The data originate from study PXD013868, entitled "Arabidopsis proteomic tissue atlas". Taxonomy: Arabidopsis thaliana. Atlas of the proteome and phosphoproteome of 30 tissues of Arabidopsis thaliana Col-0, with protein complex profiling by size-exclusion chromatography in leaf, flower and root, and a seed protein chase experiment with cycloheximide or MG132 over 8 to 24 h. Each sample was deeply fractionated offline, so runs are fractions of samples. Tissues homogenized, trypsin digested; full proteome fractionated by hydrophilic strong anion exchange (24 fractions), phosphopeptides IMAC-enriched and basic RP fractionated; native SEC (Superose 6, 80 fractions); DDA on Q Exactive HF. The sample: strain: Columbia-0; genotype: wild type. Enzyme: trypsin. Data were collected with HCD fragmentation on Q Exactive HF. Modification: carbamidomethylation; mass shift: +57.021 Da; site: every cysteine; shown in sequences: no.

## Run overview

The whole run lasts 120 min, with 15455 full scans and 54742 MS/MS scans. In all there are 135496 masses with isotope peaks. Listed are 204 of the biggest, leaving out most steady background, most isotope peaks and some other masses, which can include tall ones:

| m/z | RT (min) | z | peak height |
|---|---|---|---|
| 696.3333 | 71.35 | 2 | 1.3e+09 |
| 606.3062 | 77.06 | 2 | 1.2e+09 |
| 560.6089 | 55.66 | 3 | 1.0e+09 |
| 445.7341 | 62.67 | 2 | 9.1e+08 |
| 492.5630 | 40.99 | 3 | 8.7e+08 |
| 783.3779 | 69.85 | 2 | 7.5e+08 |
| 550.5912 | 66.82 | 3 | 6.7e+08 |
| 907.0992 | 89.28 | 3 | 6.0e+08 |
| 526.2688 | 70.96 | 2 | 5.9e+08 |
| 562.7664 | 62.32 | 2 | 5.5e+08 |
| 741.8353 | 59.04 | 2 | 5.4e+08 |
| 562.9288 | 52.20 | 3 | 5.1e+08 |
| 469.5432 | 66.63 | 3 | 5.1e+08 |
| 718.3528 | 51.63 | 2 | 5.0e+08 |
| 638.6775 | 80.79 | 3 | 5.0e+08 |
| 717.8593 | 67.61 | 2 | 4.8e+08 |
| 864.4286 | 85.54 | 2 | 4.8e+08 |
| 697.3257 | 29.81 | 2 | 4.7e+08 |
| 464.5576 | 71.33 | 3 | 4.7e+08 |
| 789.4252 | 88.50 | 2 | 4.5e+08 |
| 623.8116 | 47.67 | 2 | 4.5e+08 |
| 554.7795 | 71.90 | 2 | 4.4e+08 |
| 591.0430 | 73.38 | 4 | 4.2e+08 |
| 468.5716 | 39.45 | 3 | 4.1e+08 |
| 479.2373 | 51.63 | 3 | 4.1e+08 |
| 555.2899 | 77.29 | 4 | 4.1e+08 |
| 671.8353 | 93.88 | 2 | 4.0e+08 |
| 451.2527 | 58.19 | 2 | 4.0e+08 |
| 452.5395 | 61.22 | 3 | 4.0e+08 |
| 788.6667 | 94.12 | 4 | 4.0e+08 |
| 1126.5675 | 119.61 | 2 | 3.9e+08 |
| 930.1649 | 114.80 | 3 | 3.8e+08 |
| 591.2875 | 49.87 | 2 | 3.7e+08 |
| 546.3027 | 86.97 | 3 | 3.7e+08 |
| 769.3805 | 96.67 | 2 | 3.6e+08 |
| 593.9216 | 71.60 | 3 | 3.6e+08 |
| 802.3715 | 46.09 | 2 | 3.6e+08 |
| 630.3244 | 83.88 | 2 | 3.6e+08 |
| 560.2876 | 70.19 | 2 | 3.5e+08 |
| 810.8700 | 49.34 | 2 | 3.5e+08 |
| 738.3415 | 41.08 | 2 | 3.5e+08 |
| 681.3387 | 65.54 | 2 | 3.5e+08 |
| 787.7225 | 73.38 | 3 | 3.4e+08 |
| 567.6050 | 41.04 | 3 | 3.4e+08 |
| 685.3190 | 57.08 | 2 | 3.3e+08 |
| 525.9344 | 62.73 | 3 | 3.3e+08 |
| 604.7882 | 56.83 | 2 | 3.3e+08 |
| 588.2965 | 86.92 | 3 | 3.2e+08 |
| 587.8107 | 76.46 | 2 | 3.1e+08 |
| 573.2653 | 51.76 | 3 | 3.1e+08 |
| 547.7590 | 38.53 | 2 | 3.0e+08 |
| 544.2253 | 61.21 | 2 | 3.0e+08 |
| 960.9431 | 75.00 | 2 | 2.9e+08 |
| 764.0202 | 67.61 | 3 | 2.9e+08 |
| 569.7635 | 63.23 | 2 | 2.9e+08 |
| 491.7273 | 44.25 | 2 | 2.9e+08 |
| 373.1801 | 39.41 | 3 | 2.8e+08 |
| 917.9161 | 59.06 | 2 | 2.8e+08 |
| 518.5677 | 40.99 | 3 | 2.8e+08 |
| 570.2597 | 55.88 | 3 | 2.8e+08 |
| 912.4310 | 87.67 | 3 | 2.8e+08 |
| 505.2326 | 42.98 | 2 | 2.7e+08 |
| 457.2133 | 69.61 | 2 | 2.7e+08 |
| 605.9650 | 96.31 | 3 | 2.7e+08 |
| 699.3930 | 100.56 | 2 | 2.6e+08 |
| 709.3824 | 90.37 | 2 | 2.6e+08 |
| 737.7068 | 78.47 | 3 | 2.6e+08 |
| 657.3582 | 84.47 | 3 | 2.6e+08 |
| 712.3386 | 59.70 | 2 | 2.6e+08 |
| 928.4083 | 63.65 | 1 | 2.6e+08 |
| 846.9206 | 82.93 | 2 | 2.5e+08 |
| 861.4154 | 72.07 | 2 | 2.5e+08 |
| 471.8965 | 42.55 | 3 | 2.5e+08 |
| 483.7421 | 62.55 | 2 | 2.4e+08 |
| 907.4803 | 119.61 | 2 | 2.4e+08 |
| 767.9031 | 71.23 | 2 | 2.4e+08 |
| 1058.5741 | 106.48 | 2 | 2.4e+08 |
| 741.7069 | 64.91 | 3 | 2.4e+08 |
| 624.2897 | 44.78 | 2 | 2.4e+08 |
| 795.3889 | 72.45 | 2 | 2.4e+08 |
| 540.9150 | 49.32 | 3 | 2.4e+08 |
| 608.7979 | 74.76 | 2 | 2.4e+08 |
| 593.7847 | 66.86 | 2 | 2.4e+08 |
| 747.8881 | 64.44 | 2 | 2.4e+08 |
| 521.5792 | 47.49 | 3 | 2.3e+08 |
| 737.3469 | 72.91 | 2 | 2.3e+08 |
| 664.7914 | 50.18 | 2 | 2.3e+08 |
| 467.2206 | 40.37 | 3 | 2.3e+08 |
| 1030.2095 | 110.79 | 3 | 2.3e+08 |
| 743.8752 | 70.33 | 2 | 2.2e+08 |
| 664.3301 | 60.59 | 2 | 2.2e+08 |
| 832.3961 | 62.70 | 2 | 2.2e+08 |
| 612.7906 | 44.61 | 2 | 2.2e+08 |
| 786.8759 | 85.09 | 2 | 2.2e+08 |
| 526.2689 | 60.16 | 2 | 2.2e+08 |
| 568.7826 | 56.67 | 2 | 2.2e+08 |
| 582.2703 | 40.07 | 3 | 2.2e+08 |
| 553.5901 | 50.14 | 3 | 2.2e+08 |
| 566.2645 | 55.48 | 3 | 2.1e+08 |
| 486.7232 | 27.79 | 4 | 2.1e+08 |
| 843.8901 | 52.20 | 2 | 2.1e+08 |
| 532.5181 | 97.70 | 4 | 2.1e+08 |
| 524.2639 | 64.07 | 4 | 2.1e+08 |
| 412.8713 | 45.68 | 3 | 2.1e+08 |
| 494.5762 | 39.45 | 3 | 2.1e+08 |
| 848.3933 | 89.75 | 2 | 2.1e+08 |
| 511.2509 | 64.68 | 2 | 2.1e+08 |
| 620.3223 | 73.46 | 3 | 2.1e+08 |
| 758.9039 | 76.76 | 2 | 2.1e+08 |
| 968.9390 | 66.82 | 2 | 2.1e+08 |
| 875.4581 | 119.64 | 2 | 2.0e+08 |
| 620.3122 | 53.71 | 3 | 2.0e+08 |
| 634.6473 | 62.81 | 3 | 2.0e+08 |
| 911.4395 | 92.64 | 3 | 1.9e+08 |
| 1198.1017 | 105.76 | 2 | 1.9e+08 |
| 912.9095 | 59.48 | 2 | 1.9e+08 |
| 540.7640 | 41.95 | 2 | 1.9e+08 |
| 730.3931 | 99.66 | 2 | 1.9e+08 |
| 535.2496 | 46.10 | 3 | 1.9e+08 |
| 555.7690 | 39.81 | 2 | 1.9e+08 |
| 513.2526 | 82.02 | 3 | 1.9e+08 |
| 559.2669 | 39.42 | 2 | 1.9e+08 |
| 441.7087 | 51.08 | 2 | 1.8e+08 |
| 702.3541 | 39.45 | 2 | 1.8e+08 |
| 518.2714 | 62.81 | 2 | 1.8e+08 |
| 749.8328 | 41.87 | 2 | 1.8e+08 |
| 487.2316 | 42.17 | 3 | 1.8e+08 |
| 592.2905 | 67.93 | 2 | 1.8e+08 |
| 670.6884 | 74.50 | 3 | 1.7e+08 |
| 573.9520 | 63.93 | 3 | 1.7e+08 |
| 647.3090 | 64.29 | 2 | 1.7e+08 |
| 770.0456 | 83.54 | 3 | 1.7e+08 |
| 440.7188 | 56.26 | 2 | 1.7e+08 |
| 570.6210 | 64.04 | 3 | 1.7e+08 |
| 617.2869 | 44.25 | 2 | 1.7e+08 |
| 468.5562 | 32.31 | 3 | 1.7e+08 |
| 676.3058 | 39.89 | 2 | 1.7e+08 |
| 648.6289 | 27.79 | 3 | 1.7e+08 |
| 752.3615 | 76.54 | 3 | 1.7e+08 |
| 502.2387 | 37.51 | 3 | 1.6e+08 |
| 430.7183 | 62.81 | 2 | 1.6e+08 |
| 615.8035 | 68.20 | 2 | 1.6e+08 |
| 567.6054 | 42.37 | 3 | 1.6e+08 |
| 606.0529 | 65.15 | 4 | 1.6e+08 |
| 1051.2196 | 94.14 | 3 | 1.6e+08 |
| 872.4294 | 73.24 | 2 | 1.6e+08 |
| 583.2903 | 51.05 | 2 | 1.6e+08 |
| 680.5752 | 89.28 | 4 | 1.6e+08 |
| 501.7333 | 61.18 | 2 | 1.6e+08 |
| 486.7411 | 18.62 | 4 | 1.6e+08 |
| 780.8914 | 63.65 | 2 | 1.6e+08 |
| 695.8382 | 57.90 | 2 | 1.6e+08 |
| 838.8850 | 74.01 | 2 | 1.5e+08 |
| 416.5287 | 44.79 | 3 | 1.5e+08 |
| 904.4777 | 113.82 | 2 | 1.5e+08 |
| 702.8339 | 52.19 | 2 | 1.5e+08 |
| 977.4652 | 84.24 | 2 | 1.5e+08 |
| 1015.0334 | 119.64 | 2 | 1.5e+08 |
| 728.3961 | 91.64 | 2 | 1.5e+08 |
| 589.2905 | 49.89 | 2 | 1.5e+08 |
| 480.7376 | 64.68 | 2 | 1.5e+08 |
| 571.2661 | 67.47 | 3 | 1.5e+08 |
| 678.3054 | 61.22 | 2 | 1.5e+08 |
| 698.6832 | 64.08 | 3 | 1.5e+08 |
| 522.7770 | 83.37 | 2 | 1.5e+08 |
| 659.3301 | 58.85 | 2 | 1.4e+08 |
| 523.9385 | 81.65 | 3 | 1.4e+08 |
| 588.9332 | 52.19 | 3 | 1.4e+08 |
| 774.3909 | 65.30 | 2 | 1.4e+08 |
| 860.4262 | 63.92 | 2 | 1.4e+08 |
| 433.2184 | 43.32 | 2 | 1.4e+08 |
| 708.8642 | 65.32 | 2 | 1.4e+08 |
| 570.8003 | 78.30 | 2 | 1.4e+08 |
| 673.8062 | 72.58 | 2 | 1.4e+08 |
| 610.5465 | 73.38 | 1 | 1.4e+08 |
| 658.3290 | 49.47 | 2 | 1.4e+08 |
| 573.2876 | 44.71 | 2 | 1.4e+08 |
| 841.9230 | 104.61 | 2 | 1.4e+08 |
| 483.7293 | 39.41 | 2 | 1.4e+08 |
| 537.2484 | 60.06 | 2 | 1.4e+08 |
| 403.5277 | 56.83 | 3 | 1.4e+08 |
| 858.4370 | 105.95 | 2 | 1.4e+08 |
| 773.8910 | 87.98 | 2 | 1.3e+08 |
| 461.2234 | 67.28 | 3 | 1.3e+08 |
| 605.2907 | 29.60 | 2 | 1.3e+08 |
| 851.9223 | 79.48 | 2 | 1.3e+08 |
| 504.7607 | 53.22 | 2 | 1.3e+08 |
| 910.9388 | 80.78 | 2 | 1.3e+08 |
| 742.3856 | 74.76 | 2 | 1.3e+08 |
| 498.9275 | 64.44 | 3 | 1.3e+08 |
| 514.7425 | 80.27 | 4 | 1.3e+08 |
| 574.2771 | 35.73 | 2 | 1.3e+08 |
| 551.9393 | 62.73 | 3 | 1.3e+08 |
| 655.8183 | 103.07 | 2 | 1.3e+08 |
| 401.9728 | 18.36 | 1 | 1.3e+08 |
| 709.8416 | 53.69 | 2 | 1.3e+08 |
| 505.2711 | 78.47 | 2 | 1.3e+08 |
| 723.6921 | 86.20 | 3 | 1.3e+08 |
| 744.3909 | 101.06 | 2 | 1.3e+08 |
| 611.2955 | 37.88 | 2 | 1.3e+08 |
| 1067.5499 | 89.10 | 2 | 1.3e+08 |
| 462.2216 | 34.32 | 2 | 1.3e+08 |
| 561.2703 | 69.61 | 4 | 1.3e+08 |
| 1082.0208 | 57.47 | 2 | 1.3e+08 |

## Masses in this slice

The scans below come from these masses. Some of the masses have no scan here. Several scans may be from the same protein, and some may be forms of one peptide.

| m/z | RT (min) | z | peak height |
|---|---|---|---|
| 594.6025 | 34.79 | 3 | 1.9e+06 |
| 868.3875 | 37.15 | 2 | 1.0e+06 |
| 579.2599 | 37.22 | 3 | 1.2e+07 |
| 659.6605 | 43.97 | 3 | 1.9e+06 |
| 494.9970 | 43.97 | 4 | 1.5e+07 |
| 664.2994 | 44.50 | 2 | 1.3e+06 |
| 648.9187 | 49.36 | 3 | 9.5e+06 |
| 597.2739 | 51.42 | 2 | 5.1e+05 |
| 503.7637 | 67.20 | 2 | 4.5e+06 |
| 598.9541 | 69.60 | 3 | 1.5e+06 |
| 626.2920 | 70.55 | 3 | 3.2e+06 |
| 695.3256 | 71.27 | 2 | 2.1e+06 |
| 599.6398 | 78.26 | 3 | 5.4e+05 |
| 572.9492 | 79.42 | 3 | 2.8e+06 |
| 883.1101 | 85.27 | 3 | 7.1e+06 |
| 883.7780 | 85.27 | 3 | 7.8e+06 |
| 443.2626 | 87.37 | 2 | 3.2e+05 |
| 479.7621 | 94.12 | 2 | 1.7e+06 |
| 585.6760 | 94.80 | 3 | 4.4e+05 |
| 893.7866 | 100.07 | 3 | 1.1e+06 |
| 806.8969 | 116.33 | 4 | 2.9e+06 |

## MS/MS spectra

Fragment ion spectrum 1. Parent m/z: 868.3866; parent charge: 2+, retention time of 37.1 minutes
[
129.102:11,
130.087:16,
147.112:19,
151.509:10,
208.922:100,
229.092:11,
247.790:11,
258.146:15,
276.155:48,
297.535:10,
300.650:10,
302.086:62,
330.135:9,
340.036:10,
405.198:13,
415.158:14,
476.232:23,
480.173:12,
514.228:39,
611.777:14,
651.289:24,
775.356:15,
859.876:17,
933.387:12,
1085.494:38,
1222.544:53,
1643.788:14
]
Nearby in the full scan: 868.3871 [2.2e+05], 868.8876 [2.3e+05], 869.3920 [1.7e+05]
Match: GENNVHNNAFYAEEK (99%)
Identified fragments:
- 129.102: y1-H2O
- 130.087: y1-NH3
- 147.112: y1
- 229.092: int(NN)
- 258.146: y2-H2O
- 276.155: y2
- 405.198: y3
- 415.158: b4
- 476.232: y4
- 514.228: b5
- 611.777: y10 2+
- 651.289: b6
- 775.356: y13 2+
- 859.876: precursor-NH3 2+
- 933.387: b9-NH3
- 1085.494: y9
- 1222.544: y10

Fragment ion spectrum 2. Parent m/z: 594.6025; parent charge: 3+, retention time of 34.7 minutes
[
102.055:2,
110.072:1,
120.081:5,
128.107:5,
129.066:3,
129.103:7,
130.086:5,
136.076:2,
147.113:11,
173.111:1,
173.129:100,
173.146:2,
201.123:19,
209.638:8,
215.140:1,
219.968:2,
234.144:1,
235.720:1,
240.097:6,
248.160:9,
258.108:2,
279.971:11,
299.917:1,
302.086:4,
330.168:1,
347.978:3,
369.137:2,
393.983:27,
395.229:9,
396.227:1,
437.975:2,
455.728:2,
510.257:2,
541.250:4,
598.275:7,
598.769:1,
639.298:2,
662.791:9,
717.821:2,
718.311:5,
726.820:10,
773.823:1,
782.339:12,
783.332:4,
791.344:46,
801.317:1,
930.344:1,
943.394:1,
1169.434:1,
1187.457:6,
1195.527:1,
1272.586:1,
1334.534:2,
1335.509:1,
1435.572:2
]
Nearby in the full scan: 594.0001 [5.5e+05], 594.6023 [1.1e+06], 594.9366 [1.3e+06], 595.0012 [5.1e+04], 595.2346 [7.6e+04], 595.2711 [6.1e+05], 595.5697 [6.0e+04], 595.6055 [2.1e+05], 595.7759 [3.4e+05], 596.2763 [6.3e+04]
Match: SIEQENGNRDEDFTK (99%)
Identified fragments:
- 102.055: Imm-E
- 120.081: Imm-F
- 129.103: y1-H2O
- 130.086: y1-NH3
- 147.113: y1
- 173.129: a2
- 201.123: b2
- 240.097: int(EQ-H2O)
- 248.160: y2
- 258.108: int(EQ)
- 330.168: b3
- 395.229: y3
- 510.257: y4
- 541.250: y9 2+
- 598.275: y10 2+
- 639.298: y5
- 662.791: y11 2+
- 717.821: y12-H2O 2+
- 718.311: y12-NH3 2+
- 726.820: y12 2+
- 782.339: y13-H2O 2+
- 791.344: y13 2+
- 1195.527: y10

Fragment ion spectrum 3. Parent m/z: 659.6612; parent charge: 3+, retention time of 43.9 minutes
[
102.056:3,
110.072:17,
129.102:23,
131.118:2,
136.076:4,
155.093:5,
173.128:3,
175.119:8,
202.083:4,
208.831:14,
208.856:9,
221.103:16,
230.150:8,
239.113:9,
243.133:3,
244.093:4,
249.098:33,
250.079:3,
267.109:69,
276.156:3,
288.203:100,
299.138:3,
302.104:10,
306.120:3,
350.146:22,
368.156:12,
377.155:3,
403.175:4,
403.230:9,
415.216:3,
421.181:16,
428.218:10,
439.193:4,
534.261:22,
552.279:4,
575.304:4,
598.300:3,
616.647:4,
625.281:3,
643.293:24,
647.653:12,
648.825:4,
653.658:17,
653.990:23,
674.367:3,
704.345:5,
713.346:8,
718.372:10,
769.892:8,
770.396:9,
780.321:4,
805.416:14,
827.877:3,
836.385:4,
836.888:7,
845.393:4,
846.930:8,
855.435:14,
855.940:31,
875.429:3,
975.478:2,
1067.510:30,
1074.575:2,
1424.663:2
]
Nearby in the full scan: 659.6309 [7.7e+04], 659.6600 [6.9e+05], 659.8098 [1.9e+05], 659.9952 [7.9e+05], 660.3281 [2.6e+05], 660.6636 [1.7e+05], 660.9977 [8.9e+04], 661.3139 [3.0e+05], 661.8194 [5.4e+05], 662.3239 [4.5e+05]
Match: EHTAIETKPDHSLDDLR (99%)
Identified fragments:
- 102.056: a1
- 110.072: Imm-H
- 175.119: y1
- 230.150: int(TK)
- 239.113: a2
- 243.133: int(IE)
- 249.098: b2-H2O
- 267.109: b2
- 288.203: y2
- 350.146: b3-H2O
- 368.156: b3
- 403.230: y3
- 415.216: int(TAIE)
- 421.181: b4-H2O
- 428.218: y7 2+
- 439.193: b4
- 534.261: y9 2+
- 552.279: b5
- 598.300: y10 2+
- 616.647: y16 3+
- 648.825: y11 2+
- 653.658: precursor-H2O 3+
- 653.990: precursor-NH3 3+
- 704.345: y12-H2O 2+
- 713.346: y12 2+
- 718.372: y6
- 769.892: y13 2+
- 770.396: y13 2+ M+1
- 805.416: y14 2+
- 836.385: b15-H2O 2+
- 836.888: b15-NH3 2+
- 845.393: b15 2+
- 846.930: y15-H2O 2+
- 855.435: y7
- 855.940: y15 2+
- 1067.510: y9

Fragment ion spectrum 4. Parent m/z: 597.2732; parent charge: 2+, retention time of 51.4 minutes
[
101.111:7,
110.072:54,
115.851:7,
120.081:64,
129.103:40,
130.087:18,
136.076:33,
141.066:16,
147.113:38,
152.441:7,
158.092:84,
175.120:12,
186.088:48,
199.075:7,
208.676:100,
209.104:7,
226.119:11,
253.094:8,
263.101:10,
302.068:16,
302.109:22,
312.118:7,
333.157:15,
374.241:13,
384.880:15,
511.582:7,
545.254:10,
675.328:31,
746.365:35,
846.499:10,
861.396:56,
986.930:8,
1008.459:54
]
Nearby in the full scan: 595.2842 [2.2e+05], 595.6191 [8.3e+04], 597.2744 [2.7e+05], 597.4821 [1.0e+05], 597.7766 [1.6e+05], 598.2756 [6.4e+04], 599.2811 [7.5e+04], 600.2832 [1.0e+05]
Match: NAFDAGEDGLGK (99%)
Identified fragments:
- 120.081: Imm-F
- 129.103: y1-H2O
- 130.087: y1-NH3
- 147.113: y1
- 158.092: a2
- 186.088: b2
- 263.101: int(FD)
- 333.157: b3
- 374.241: y4
- 675.328: y7
- 746.365: y8
- 861.396: y9
- 1008.459: y10

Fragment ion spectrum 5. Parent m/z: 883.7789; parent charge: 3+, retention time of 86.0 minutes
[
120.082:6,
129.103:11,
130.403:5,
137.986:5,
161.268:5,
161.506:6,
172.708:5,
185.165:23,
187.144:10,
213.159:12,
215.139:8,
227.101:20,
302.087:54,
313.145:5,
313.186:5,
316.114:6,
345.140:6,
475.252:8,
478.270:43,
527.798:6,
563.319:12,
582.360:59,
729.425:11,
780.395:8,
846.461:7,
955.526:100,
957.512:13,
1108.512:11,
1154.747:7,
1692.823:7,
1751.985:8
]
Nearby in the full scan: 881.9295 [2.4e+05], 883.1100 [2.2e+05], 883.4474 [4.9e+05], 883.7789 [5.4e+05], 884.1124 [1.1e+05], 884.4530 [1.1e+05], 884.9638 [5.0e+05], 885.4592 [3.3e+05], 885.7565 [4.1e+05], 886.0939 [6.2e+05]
Match: TKGYLPVSESEAEDSVPEFPPLQK isolated at M+2 (90%)
Identified fragments:
- 120.082: Imm-F
- 129.103: y1-H2O
- 227.101: int(PE)
- 316.114: int(AED)
- 478.270: y8 2+
- 527.798: y9 2+
- 563.319: b5
- 582.360: y5
- 729.425: y6
- 846.461: b8
- 955.526: y8
- 957.512: b9-H2O
- 1692.823: b16

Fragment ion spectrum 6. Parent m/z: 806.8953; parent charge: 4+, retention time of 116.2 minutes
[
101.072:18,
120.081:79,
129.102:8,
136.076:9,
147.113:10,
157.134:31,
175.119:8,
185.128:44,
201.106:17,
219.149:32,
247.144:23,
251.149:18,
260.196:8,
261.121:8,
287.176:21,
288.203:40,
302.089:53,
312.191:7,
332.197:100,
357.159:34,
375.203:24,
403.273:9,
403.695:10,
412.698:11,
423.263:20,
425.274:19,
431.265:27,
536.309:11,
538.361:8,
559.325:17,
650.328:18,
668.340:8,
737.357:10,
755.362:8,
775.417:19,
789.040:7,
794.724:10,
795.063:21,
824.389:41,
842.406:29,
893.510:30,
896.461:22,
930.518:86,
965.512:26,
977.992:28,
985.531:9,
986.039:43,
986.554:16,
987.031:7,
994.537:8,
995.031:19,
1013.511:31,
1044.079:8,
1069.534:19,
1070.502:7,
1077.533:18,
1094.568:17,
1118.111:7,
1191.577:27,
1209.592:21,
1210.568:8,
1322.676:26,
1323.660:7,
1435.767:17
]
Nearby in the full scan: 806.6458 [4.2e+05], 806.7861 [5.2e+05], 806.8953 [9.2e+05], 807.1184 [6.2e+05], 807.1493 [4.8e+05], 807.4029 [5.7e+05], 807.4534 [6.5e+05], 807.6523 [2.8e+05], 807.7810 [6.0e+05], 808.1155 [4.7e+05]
Match: IHTTSQSSPMQAYNQAINDLDKELDYLK isolated at M+1 (90%)
Identified fragments:
- 101.072: Imm-Q
- 129.102: y1-H2O
- 136.076: Imm-Y
- 147.113: y1
- 251.149: b2
- 260.196: y2
- 357.159: int(PMQ)
- 412.698: b8-H2O 2+
- 423.263: y3
- 650.328: b6-H2O
- 668.340: b6
- 737.357: b7-H2O
- 755.362: b7
- 775.417: y13 2+
- 794.724: y20 3+
- 795.063: y20 3+ M+1
- 824.389: b8-H2O
- 842.406: b8
- 896.461: y15 2+
- 977.992: y16 2+
- 1013.511: y17 2+
- 1070.502: b10
- 1077.533: y18 2+
- 1191.577: y20 2+

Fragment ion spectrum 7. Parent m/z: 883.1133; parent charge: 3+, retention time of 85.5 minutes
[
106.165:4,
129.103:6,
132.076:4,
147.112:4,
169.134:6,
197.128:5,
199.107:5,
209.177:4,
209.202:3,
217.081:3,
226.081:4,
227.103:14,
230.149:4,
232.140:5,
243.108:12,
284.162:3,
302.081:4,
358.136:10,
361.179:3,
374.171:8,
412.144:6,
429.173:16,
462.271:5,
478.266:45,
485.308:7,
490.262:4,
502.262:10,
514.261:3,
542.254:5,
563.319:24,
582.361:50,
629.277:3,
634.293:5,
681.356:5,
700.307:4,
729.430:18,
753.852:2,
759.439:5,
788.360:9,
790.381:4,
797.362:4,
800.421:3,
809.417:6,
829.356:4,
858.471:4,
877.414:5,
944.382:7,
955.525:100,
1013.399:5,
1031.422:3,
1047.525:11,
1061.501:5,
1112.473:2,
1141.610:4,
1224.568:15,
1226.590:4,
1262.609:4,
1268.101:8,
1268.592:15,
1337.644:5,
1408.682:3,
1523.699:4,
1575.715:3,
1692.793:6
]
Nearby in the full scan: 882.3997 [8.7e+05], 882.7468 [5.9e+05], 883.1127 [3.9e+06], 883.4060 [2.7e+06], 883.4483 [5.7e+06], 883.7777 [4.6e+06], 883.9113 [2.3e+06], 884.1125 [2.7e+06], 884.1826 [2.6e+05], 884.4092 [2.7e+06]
Match: TKGYLPVSESEAEDSVPEFPPLQK (99%)
Identified fragments:
- 129.103: y1-H2O
- 147.112: y1
- 169.134: int(PV-CO)
- 197.128: int(PV)
- 199.107: int(PE-CO)
- 217.081: int(SE)
- 227.103: int(PE)
- 230.149: b2
- 284.162: int(PVS)
- 374.171: int(PEF)
- 462.271: int(KGYL)
- 478.266: y8 2+
- 485.308: y4
- 563.319: b5
- 582.361: y5
- 629.277: int(PVSESE)
- 681.356: int(PEFPPL)
- 729.430: y6
- 753.852: b14 2+
- 759.439: b7
- 788.360: b15-H2O 2+
- 797.362: b15 2+
- 858.471: y7
- 955.525: y8
- 1575.715: b15-H2O
- 1692.793: b16

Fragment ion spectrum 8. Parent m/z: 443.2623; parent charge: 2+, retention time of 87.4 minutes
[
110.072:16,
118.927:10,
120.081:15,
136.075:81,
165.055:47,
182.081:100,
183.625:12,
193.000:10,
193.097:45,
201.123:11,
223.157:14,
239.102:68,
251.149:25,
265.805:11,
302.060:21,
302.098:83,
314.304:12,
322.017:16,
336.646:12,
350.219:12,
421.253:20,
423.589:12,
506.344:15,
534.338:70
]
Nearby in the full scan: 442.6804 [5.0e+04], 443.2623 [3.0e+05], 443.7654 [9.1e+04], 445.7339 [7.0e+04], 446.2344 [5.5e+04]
Match: HLVALLGY (99%)
Identified fragments:
- 110.072: Imm-H
- 136.075: Imm-Y
- 182.081: y1
- 223.157: a2
- 239.102: y2
- 251.149: b2
- 350.219: b3
- 421.253: b4
- 506.344: a5
- 534.338: b5

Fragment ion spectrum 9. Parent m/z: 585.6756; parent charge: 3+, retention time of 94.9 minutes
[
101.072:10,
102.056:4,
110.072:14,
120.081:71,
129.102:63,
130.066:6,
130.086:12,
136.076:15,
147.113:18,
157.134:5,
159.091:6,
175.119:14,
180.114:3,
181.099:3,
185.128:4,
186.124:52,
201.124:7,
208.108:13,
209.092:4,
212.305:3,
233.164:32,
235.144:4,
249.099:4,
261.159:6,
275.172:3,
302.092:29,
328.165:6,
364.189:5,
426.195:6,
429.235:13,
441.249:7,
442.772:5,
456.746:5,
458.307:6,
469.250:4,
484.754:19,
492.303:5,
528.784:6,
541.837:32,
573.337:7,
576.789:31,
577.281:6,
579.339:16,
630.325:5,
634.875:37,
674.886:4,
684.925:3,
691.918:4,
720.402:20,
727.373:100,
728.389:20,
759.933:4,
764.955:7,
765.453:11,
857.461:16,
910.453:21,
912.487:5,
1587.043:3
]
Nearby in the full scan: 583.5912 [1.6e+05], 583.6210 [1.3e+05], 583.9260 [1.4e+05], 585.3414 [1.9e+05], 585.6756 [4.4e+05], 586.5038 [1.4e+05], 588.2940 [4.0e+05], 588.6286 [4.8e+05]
Match: QPFLWVVRPGSVLGAK isolated at M+1 (90%)
Identified fragments:
- 101.072: a1
- 120.081: Imm-F
- 129.102: y1-H2O
- 130.086: y1-NH3
- 147.113: y1
- 159.091: Imm-W
- 201.124: y2-NH3
- 208.108: b2-H2O
- 209.092: b2-NH3
- 275.172: y3
- 442.772: y9 2+
- 469.250: b4-NH3
- 492.303: y10 2+
- 541.837: y11 2+
- 579.339: precursor-H2O 3+
- 634.875: y12 2+
- 674.886: b12-H2O 2+
- 759.933: b14-H2O 2+
- 764.955: y14 2+
- 765.453: y14 2+ M+1

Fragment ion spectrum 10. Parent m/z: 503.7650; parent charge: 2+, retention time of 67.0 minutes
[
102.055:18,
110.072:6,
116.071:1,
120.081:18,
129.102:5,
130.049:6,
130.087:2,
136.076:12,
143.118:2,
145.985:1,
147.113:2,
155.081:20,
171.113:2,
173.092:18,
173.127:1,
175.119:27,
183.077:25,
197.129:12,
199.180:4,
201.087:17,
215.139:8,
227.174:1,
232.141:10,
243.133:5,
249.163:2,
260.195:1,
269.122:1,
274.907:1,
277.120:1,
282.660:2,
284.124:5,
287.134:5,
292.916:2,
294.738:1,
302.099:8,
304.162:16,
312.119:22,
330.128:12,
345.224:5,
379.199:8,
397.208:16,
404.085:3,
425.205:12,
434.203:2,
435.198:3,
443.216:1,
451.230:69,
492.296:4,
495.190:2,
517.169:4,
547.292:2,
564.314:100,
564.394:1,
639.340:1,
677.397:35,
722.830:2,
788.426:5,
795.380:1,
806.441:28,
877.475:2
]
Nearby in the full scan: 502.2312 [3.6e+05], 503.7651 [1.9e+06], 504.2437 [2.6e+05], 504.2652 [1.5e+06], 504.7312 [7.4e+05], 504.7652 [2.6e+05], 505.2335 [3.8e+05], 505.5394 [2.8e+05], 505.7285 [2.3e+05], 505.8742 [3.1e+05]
Match: EAEILFER (99%)
Identified fragments:
- 102.055: a1
- 120.081: Imm-F
- 173.092: a2
- 175.119: y1
- 183.077: b2-H2O
- 199.180: int(IL-CO)
- 201.087: b2
- 215.139: int(EI-CO)
- 227.174: int(IL)
- 243.133: int(EI)
- 277.120: int(FE)
- 282.660: y4 2+
- 287.134: y2-NH3
- 304.162: y2
- 312.119: b3-H2O
- 330.128: b3
- 425.205: b4-H2O
- 434.203: y3-NH3
- 443.216: b4
- 451.230: y3
- 547.292: y4-NH3
- 564.314: y4
- 677.397: y5
- 788.426: y6-H2O
- 806.441: y6
- 877.475: y7

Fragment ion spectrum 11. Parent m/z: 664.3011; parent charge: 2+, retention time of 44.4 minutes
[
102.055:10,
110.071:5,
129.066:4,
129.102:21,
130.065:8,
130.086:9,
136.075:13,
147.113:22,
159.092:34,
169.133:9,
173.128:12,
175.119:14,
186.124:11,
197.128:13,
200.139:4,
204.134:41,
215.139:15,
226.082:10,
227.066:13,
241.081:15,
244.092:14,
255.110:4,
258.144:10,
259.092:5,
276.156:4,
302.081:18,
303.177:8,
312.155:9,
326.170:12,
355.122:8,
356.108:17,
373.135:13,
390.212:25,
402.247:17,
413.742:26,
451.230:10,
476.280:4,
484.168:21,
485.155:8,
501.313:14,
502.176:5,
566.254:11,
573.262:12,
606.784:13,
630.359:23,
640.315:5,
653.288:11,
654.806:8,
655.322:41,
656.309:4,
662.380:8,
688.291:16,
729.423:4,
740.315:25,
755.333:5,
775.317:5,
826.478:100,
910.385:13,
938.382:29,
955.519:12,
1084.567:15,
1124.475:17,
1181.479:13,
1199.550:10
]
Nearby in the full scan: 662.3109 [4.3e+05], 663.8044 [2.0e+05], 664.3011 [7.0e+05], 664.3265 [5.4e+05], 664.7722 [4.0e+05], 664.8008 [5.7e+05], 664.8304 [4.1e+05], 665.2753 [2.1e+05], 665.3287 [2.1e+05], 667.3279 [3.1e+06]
Match: DRVSDDSYWGK (99%)
Identified fragments:
- 129.102: y1-H2O
- 130.086: y1-NH3
- 136.075: Imm-Y
- 147.113: y1
- 159.092: Imm-W
- 186.124: y2-H2O
- 204.134: y2
- 255.110: b2-NH3
- 390.212: y3
- 573.262: b5
- 606.784: y10 2+
- 640.315: y5
- 688.291: b6
- 755.333: y6
- 775.317: b7
- 910.385: a8
- 938.382: b8
- 1124.475: b9
- 1181.479: b10
Probable co-eluting peptide: QDEEPVEVVQR [z=2] - y1 175.119, b2 244.092, y2 303.177, b3 373.135, y3 402.247, y4 501.313, b4 502.176, y5 630.359, y6 729.423, y7 826.478, y8 955.519, y9 1084.567

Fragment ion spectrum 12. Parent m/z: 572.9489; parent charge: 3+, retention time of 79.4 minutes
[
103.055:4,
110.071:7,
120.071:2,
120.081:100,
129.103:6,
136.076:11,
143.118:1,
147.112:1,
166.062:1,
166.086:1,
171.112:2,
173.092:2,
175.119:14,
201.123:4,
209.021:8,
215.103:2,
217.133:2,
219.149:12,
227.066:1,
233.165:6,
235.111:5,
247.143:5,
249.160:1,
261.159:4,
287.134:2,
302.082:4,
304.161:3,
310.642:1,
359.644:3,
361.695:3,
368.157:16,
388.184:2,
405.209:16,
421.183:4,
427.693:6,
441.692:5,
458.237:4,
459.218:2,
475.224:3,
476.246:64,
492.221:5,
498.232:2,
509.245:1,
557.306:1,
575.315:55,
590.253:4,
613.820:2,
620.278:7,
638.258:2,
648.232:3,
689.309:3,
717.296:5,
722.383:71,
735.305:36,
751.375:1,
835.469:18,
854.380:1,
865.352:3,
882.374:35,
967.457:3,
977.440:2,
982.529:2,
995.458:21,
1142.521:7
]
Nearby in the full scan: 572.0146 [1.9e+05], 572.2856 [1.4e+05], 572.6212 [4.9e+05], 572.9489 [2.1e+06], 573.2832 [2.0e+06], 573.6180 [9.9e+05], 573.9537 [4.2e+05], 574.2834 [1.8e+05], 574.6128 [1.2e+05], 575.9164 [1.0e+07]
Match: PHGEAQDFLFVATER (99%)
Identified fragments:
- 110.071: Imm-H
- 120.081: Imm-F
- 143.118: int(VA-CO)
- 171.112: int(VA)
- 173.092: int(AT)
- 175.119: y1
- 219.149: int(FV-CO)
- 233.165: int(FL-CO)
- 247.143: int(FV)
- 261.159: int(FL)
- 287.134: y2-NH3
- 304.161: y2
- 310.642: b6 2+
- 359.644: b7-NH3 2+
- 361.695: y6 2+
- 368.157: b7 2+
- 388.184: y3-NH3
- 405.209: y3
- 421.183: b4
- 441.692: b8 2+
- 458.237: y4-H2O
- 459.218: y4-NH3
- 476.246: y4
- 492.221: b5
- 498.232: b9 2+
- 557.306: y5-H2O
- 575.315: y5
- 620.278: b6
- 717.296: b7-H2O
- 722.383: y6
- 735.305: b7
- 835.469: y7
- 854.380: a8
- 865.352: b8-NH3
- 882.374: b8
- 967.457: a9
- 977.440: b9-H2O
- 982.529: y8
- 995.458: b9
- 1142.521: b10

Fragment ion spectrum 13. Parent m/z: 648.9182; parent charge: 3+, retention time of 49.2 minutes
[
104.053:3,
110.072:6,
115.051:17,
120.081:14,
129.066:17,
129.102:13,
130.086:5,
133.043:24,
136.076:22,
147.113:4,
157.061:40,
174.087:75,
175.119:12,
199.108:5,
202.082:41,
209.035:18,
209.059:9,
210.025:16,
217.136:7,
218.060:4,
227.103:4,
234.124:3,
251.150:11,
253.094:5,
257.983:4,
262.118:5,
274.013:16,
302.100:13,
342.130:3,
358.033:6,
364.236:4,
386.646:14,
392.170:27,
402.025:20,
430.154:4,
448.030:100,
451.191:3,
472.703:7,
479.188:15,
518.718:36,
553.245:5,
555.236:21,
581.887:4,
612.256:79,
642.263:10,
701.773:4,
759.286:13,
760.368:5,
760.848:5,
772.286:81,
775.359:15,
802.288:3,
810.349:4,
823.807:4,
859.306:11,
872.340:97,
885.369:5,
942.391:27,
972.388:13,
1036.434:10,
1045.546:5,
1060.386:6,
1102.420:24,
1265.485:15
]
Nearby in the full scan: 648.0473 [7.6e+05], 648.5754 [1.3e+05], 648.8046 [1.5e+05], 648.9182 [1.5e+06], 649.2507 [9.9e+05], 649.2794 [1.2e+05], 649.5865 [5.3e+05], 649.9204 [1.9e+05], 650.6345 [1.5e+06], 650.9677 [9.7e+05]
Match: NSPEDHYCGLCGYGCR (99%)
Identified fragments:
- 110.072: Imm-H
- 133.043: Imm-C(cam)
- 136.076: Imm-Y
- 174.087: a2
- 175.119: y1
- 199.108: int(PE-CO)
- 202.082: b2
- 218.060: int(CG)
- 227.103: int(PE)
- 253.094: int(DH)
- 342.130: int(PED)
- 386.646: y6 2+
- 392.170: y3
- 479.188: int(PEDH)
- 555.236: y4
- 612.256: y5
- 701.773: y11 2+
- 759.286: y12 2+
- 772.286: y6
- 802.288: int(PEDHYC)
- 823.807: y13 2+
- 872.340: y14 2+
- 885.369: y7
- 942.391: y8
- 1060.386: b9
- 1102.420: y9
- 1265.485: y10

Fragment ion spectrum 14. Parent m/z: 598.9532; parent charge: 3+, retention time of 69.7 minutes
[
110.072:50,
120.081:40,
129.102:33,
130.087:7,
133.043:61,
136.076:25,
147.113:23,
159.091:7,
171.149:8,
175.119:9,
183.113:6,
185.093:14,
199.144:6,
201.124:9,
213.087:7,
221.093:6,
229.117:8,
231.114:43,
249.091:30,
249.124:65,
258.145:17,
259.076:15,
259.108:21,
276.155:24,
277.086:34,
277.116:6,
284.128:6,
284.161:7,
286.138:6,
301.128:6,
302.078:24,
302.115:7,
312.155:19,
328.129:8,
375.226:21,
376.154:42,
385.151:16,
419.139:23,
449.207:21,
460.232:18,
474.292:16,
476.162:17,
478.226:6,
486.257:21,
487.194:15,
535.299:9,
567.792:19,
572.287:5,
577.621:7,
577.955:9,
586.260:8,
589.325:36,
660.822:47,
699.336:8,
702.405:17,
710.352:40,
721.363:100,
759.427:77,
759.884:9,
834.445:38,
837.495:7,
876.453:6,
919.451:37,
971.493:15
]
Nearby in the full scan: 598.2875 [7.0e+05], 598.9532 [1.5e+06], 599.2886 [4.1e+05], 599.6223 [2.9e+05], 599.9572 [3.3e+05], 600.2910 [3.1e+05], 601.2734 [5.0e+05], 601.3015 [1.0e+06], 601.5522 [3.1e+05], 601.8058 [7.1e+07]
Match: M(ox)EVVGEYHIGEFVNR (99%)
Identified fragments:
- 110.072: Imm-H
- 120.081: Imm-F
- 136.076: Imm-Y
- 175.119: y1
- 213.087: b2-CH4SO
- 249.091: a2
- 259.076: b2-H2O
- 277.086: b2
- 286.138: int(VGE)
- 312.155: b3-CH4SO
- 376.154: b3
- 486.257: y8 2+
- 487.194: int(GEYH)
- 535.299: y4
- 567.792: y9 2+
- 577.621: precursor-CH4SO 3+
- 577.955: precursor-CH4SO 3+ M+1
- 660.822: y11 2+
- 710.352: y12 2+
- 721.363: y6
- 759.884: y13 2+
- 834.445: y7
- 971.493: y8
Probable co-eluting peptide: EFCGLDVVEK [z=2] - y1 147.113, y2 276.155, b2 277.116, y3 375.226, y4 474.292, y6 702.405, y7 759.427, y8 919.451

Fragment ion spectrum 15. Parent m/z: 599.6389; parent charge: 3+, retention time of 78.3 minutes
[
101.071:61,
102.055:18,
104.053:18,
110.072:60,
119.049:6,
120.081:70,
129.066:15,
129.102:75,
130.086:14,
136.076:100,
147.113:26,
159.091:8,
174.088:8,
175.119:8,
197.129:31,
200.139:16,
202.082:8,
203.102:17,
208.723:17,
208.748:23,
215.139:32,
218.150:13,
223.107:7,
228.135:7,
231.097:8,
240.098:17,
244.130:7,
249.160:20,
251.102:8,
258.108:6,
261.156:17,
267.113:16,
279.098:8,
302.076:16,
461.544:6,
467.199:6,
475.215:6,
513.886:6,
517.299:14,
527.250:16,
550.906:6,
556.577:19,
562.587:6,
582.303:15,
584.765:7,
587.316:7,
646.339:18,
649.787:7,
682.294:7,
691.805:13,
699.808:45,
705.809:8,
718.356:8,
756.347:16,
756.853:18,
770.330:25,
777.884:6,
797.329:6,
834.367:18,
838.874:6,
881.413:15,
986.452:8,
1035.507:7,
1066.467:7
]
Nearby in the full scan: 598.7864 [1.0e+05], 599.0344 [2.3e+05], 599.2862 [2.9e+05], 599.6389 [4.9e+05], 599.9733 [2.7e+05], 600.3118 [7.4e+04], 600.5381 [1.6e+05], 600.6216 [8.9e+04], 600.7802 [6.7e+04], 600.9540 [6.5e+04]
Match: ELDYLKNQFEAEVAK (99%)
Identified fragments:
- 101.071: Imm-Q
- 102.055: a1
- 120.081: Imm-F
- 129.102: y1-H2O
- 130.086: y1-NH3
- 136.076: Imm-Y
- 147.113: y1
- 200.139: y2-H2O
- 215.139: a2
- 218.150: y2
- 517.299: y5
- 582.303: y10 2+
- 646.339: y6
- 777.884: y13 2+
- 1035.507: y9

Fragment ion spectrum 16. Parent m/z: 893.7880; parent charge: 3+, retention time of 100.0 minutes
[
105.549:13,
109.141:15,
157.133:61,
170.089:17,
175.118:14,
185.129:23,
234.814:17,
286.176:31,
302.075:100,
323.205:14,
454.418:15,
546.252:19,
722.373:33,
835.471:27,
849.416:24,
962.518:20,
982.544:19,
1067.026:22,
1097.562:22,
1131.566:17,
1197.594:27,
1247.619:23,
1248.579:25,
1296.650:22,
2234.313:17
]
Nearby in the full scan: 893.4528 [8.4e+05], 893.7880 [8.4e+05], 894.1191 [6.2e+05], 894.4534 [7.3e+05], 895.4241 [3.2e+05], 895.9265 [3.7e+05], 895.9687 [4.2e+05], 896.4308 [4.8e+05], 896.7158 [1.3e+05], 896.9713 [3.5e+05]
Match: IATMELFRPHGEAQDFLFVATER isolated at M+1 (99%)
Identified fragments:
- 157.133: a2
- 175.118: y1
- 185.129: b2
- 286.176: b3
- 546.252: b5
- 722.373: y6
- 835.471: y7
- 962.518: b8
- 982.544: y8
- 1097.562: y9
- 1131.566: y19 2+
- 1247.619: y21 2+
- 1296.650: y11

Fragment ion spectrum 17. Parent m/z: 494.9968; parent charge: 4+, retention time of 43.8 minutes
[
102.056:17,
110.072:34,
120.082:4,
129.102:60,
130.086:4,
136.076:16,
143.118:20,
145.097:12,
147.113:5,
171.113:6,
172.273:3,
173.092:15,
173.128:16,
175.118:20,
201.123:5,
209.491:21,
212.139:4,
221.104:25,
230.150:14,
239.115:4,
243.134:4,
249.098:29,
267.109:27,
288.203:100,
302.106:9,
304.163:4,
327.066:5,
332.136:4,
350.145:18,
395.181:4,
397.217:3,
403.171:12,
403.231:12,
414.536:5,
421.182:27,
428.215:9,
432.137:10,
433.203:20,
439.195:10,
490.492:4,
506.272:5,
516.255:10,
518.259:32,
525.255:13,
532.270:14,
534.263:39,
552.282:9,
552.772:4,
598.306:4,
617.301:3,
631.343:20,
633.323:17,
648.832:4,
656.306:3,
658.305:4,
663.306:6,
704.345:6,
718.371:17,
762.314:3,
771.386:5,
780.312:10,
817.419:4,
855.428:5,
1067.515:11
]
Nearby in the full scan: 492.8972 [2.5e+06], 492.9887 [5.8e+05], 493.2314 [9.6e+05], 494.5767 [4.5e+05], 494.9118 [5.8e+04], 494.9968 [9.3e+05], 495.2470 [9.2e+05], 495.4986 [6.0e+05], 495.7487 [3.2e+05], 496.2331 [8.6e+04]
The same neutral mass as scan 3, at another charge and at about the same time. The peaks in common include scan 3's y3, y6, y7, y7 2+, y9, y9 2+, y10 2+ and y11 2+.
Match: EHTAIETKPDHSLDDLR (99%)
Identified fragments:
- 102.056: a1
- 110.072: Imm-H
- 145.097: int(TA-CO)
- 173.092: int(TA)
- 173.128: int(SL-CO)
- 175.118: y1
- 201.123: int(SL)
- 212.139: int(TK-H2O)
- 230.150: int(TK)
- 239.115: a2
- 243.134: int(IE)
- 249.098: b2-H2O
- 267.109: b2
- 288.203: y2
- 304.163: b8 3+
- 350.145: b3-H2O
- 403.231: y3
- 421.182: b4-H2O
- 428.215: y7 2+
- 439.195: b4
- 490.492: precursor-H2O 4+
- 518.259: y4
- 525.255: y9-H2O 2+
- 534.263: y9 2+
- 552.282: b5
- 552.772: b10-H2O 2+
- 598.306: y10 2+
- 631.343: y5
- 648.832: y11 2+
- 663.306: b6-H2O
- 704.345: y12-H2O 2+
- 718.371: y6
- 855.428: y7
- 1067.515: y9

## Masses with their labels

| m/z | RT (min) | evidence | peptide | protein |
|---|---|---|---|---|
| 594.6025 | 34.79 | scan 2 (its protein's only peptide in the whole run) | SIEQENGNRDEDFTK | hypothetical protein (A0A7G2ECE6) (rests on one peptide) |
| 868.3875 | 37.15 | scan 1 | GENNVHNNAFYAEEK | CuAOzeta |
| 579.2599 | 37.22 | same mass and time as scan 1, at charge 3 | GENNVHNNAFYAEEK | CuAOzeta |
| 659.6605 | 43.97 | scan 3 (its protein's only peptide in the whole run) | EHTAIETKPDHSLDDLR | AXL1 (rests on one peptide) |
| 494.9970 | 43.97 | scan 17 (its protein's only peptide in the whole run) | EHTAIETKPDHSLDDLR | AXL1 (rests on one peptide) |
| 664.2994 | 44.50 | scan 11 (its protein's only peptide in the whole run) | DRVSDDSYWGK | TET3 (rests on one peptide) |
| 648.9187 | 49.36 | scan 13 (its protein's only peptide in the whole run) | NSPEDHYCGLCGYGCR | FAO4B (rests on one peptide) |
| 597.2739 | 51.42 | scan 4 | NAFDAGEDGLGK | CuAOzeta |
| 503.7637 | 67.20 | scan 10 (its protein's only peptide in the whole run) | EAEILFER | PCMP-H53 (rests on one peptide) |
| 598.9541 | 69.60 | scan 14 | M(ox)EVVGEYHIGEFVNR | DDB1B |
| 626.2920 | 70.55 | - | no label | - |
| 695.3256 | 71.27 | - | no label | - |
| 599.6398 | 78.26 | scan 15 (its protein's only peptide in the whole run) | ELDYLKNQFEAEVAK | NRPB11 (rests on one peptide) |
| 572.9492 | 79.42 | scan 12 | PHGEAQDFLFVATER | DDB1B |
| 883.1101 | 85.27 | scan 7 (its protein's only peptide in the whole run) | TKGYLPVSESEAEDSVPEFPPLQK | UGT76C2 (rests on one peptide) |
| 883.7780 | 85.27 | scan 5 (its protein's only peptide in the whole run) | TKGYLPVSESEAEDSVPEFPPLQK isolated at M+2 | UGT76C2 (rests on one peptide) |
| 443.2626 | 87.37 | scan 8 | HLVALLGY | TMK3 (or a close relative) |
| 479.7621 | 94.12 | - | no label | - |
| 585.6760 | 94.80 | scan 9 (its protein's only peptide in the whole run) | QPFLWVVRPGSVLGAK isolated at M+1 | UGT76C2 (rests on one peptide) |
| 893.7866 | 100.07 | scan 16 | IATMELFRPHGEAQDFLFVATER isolated at M+1 | DDB1B |
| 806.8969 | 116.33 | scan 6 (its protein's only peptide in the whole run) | IHTTSQSSPMQAYNQAINDLDKELDYLK isolated at M+1 | NRPB11 (rests on one peptide) |

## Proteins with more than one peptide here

- Scans 1 and 4: 2 peptides of Amine oxidase [copper-containing] zeta, peroxisomal (CuAOzeta, Q8L866). These scans cover residues 409-420 and 580-594 of its 776 residues.
- Scans 5, 7 and 9: 2 peptides of UDP-glycosyltransferase 76C2 (UGT76C2, Q9FIA0). These scans cover residues 151-174 and 293-308 of its 450 residues.
- Scans 6 and 15: 2 peptides of DNA-directed RNA polymerases II, IV and V subunit 11 (NRPB11, Q38859). These scans cover residues 75-111 of its 116 residues.
- Scans 12, 14 and 16: 3 peptides of DNA damage-binding protein 1b (DDB1B, O49552). These scans cover residues 62-84 and 951-965 of its 1088 residues.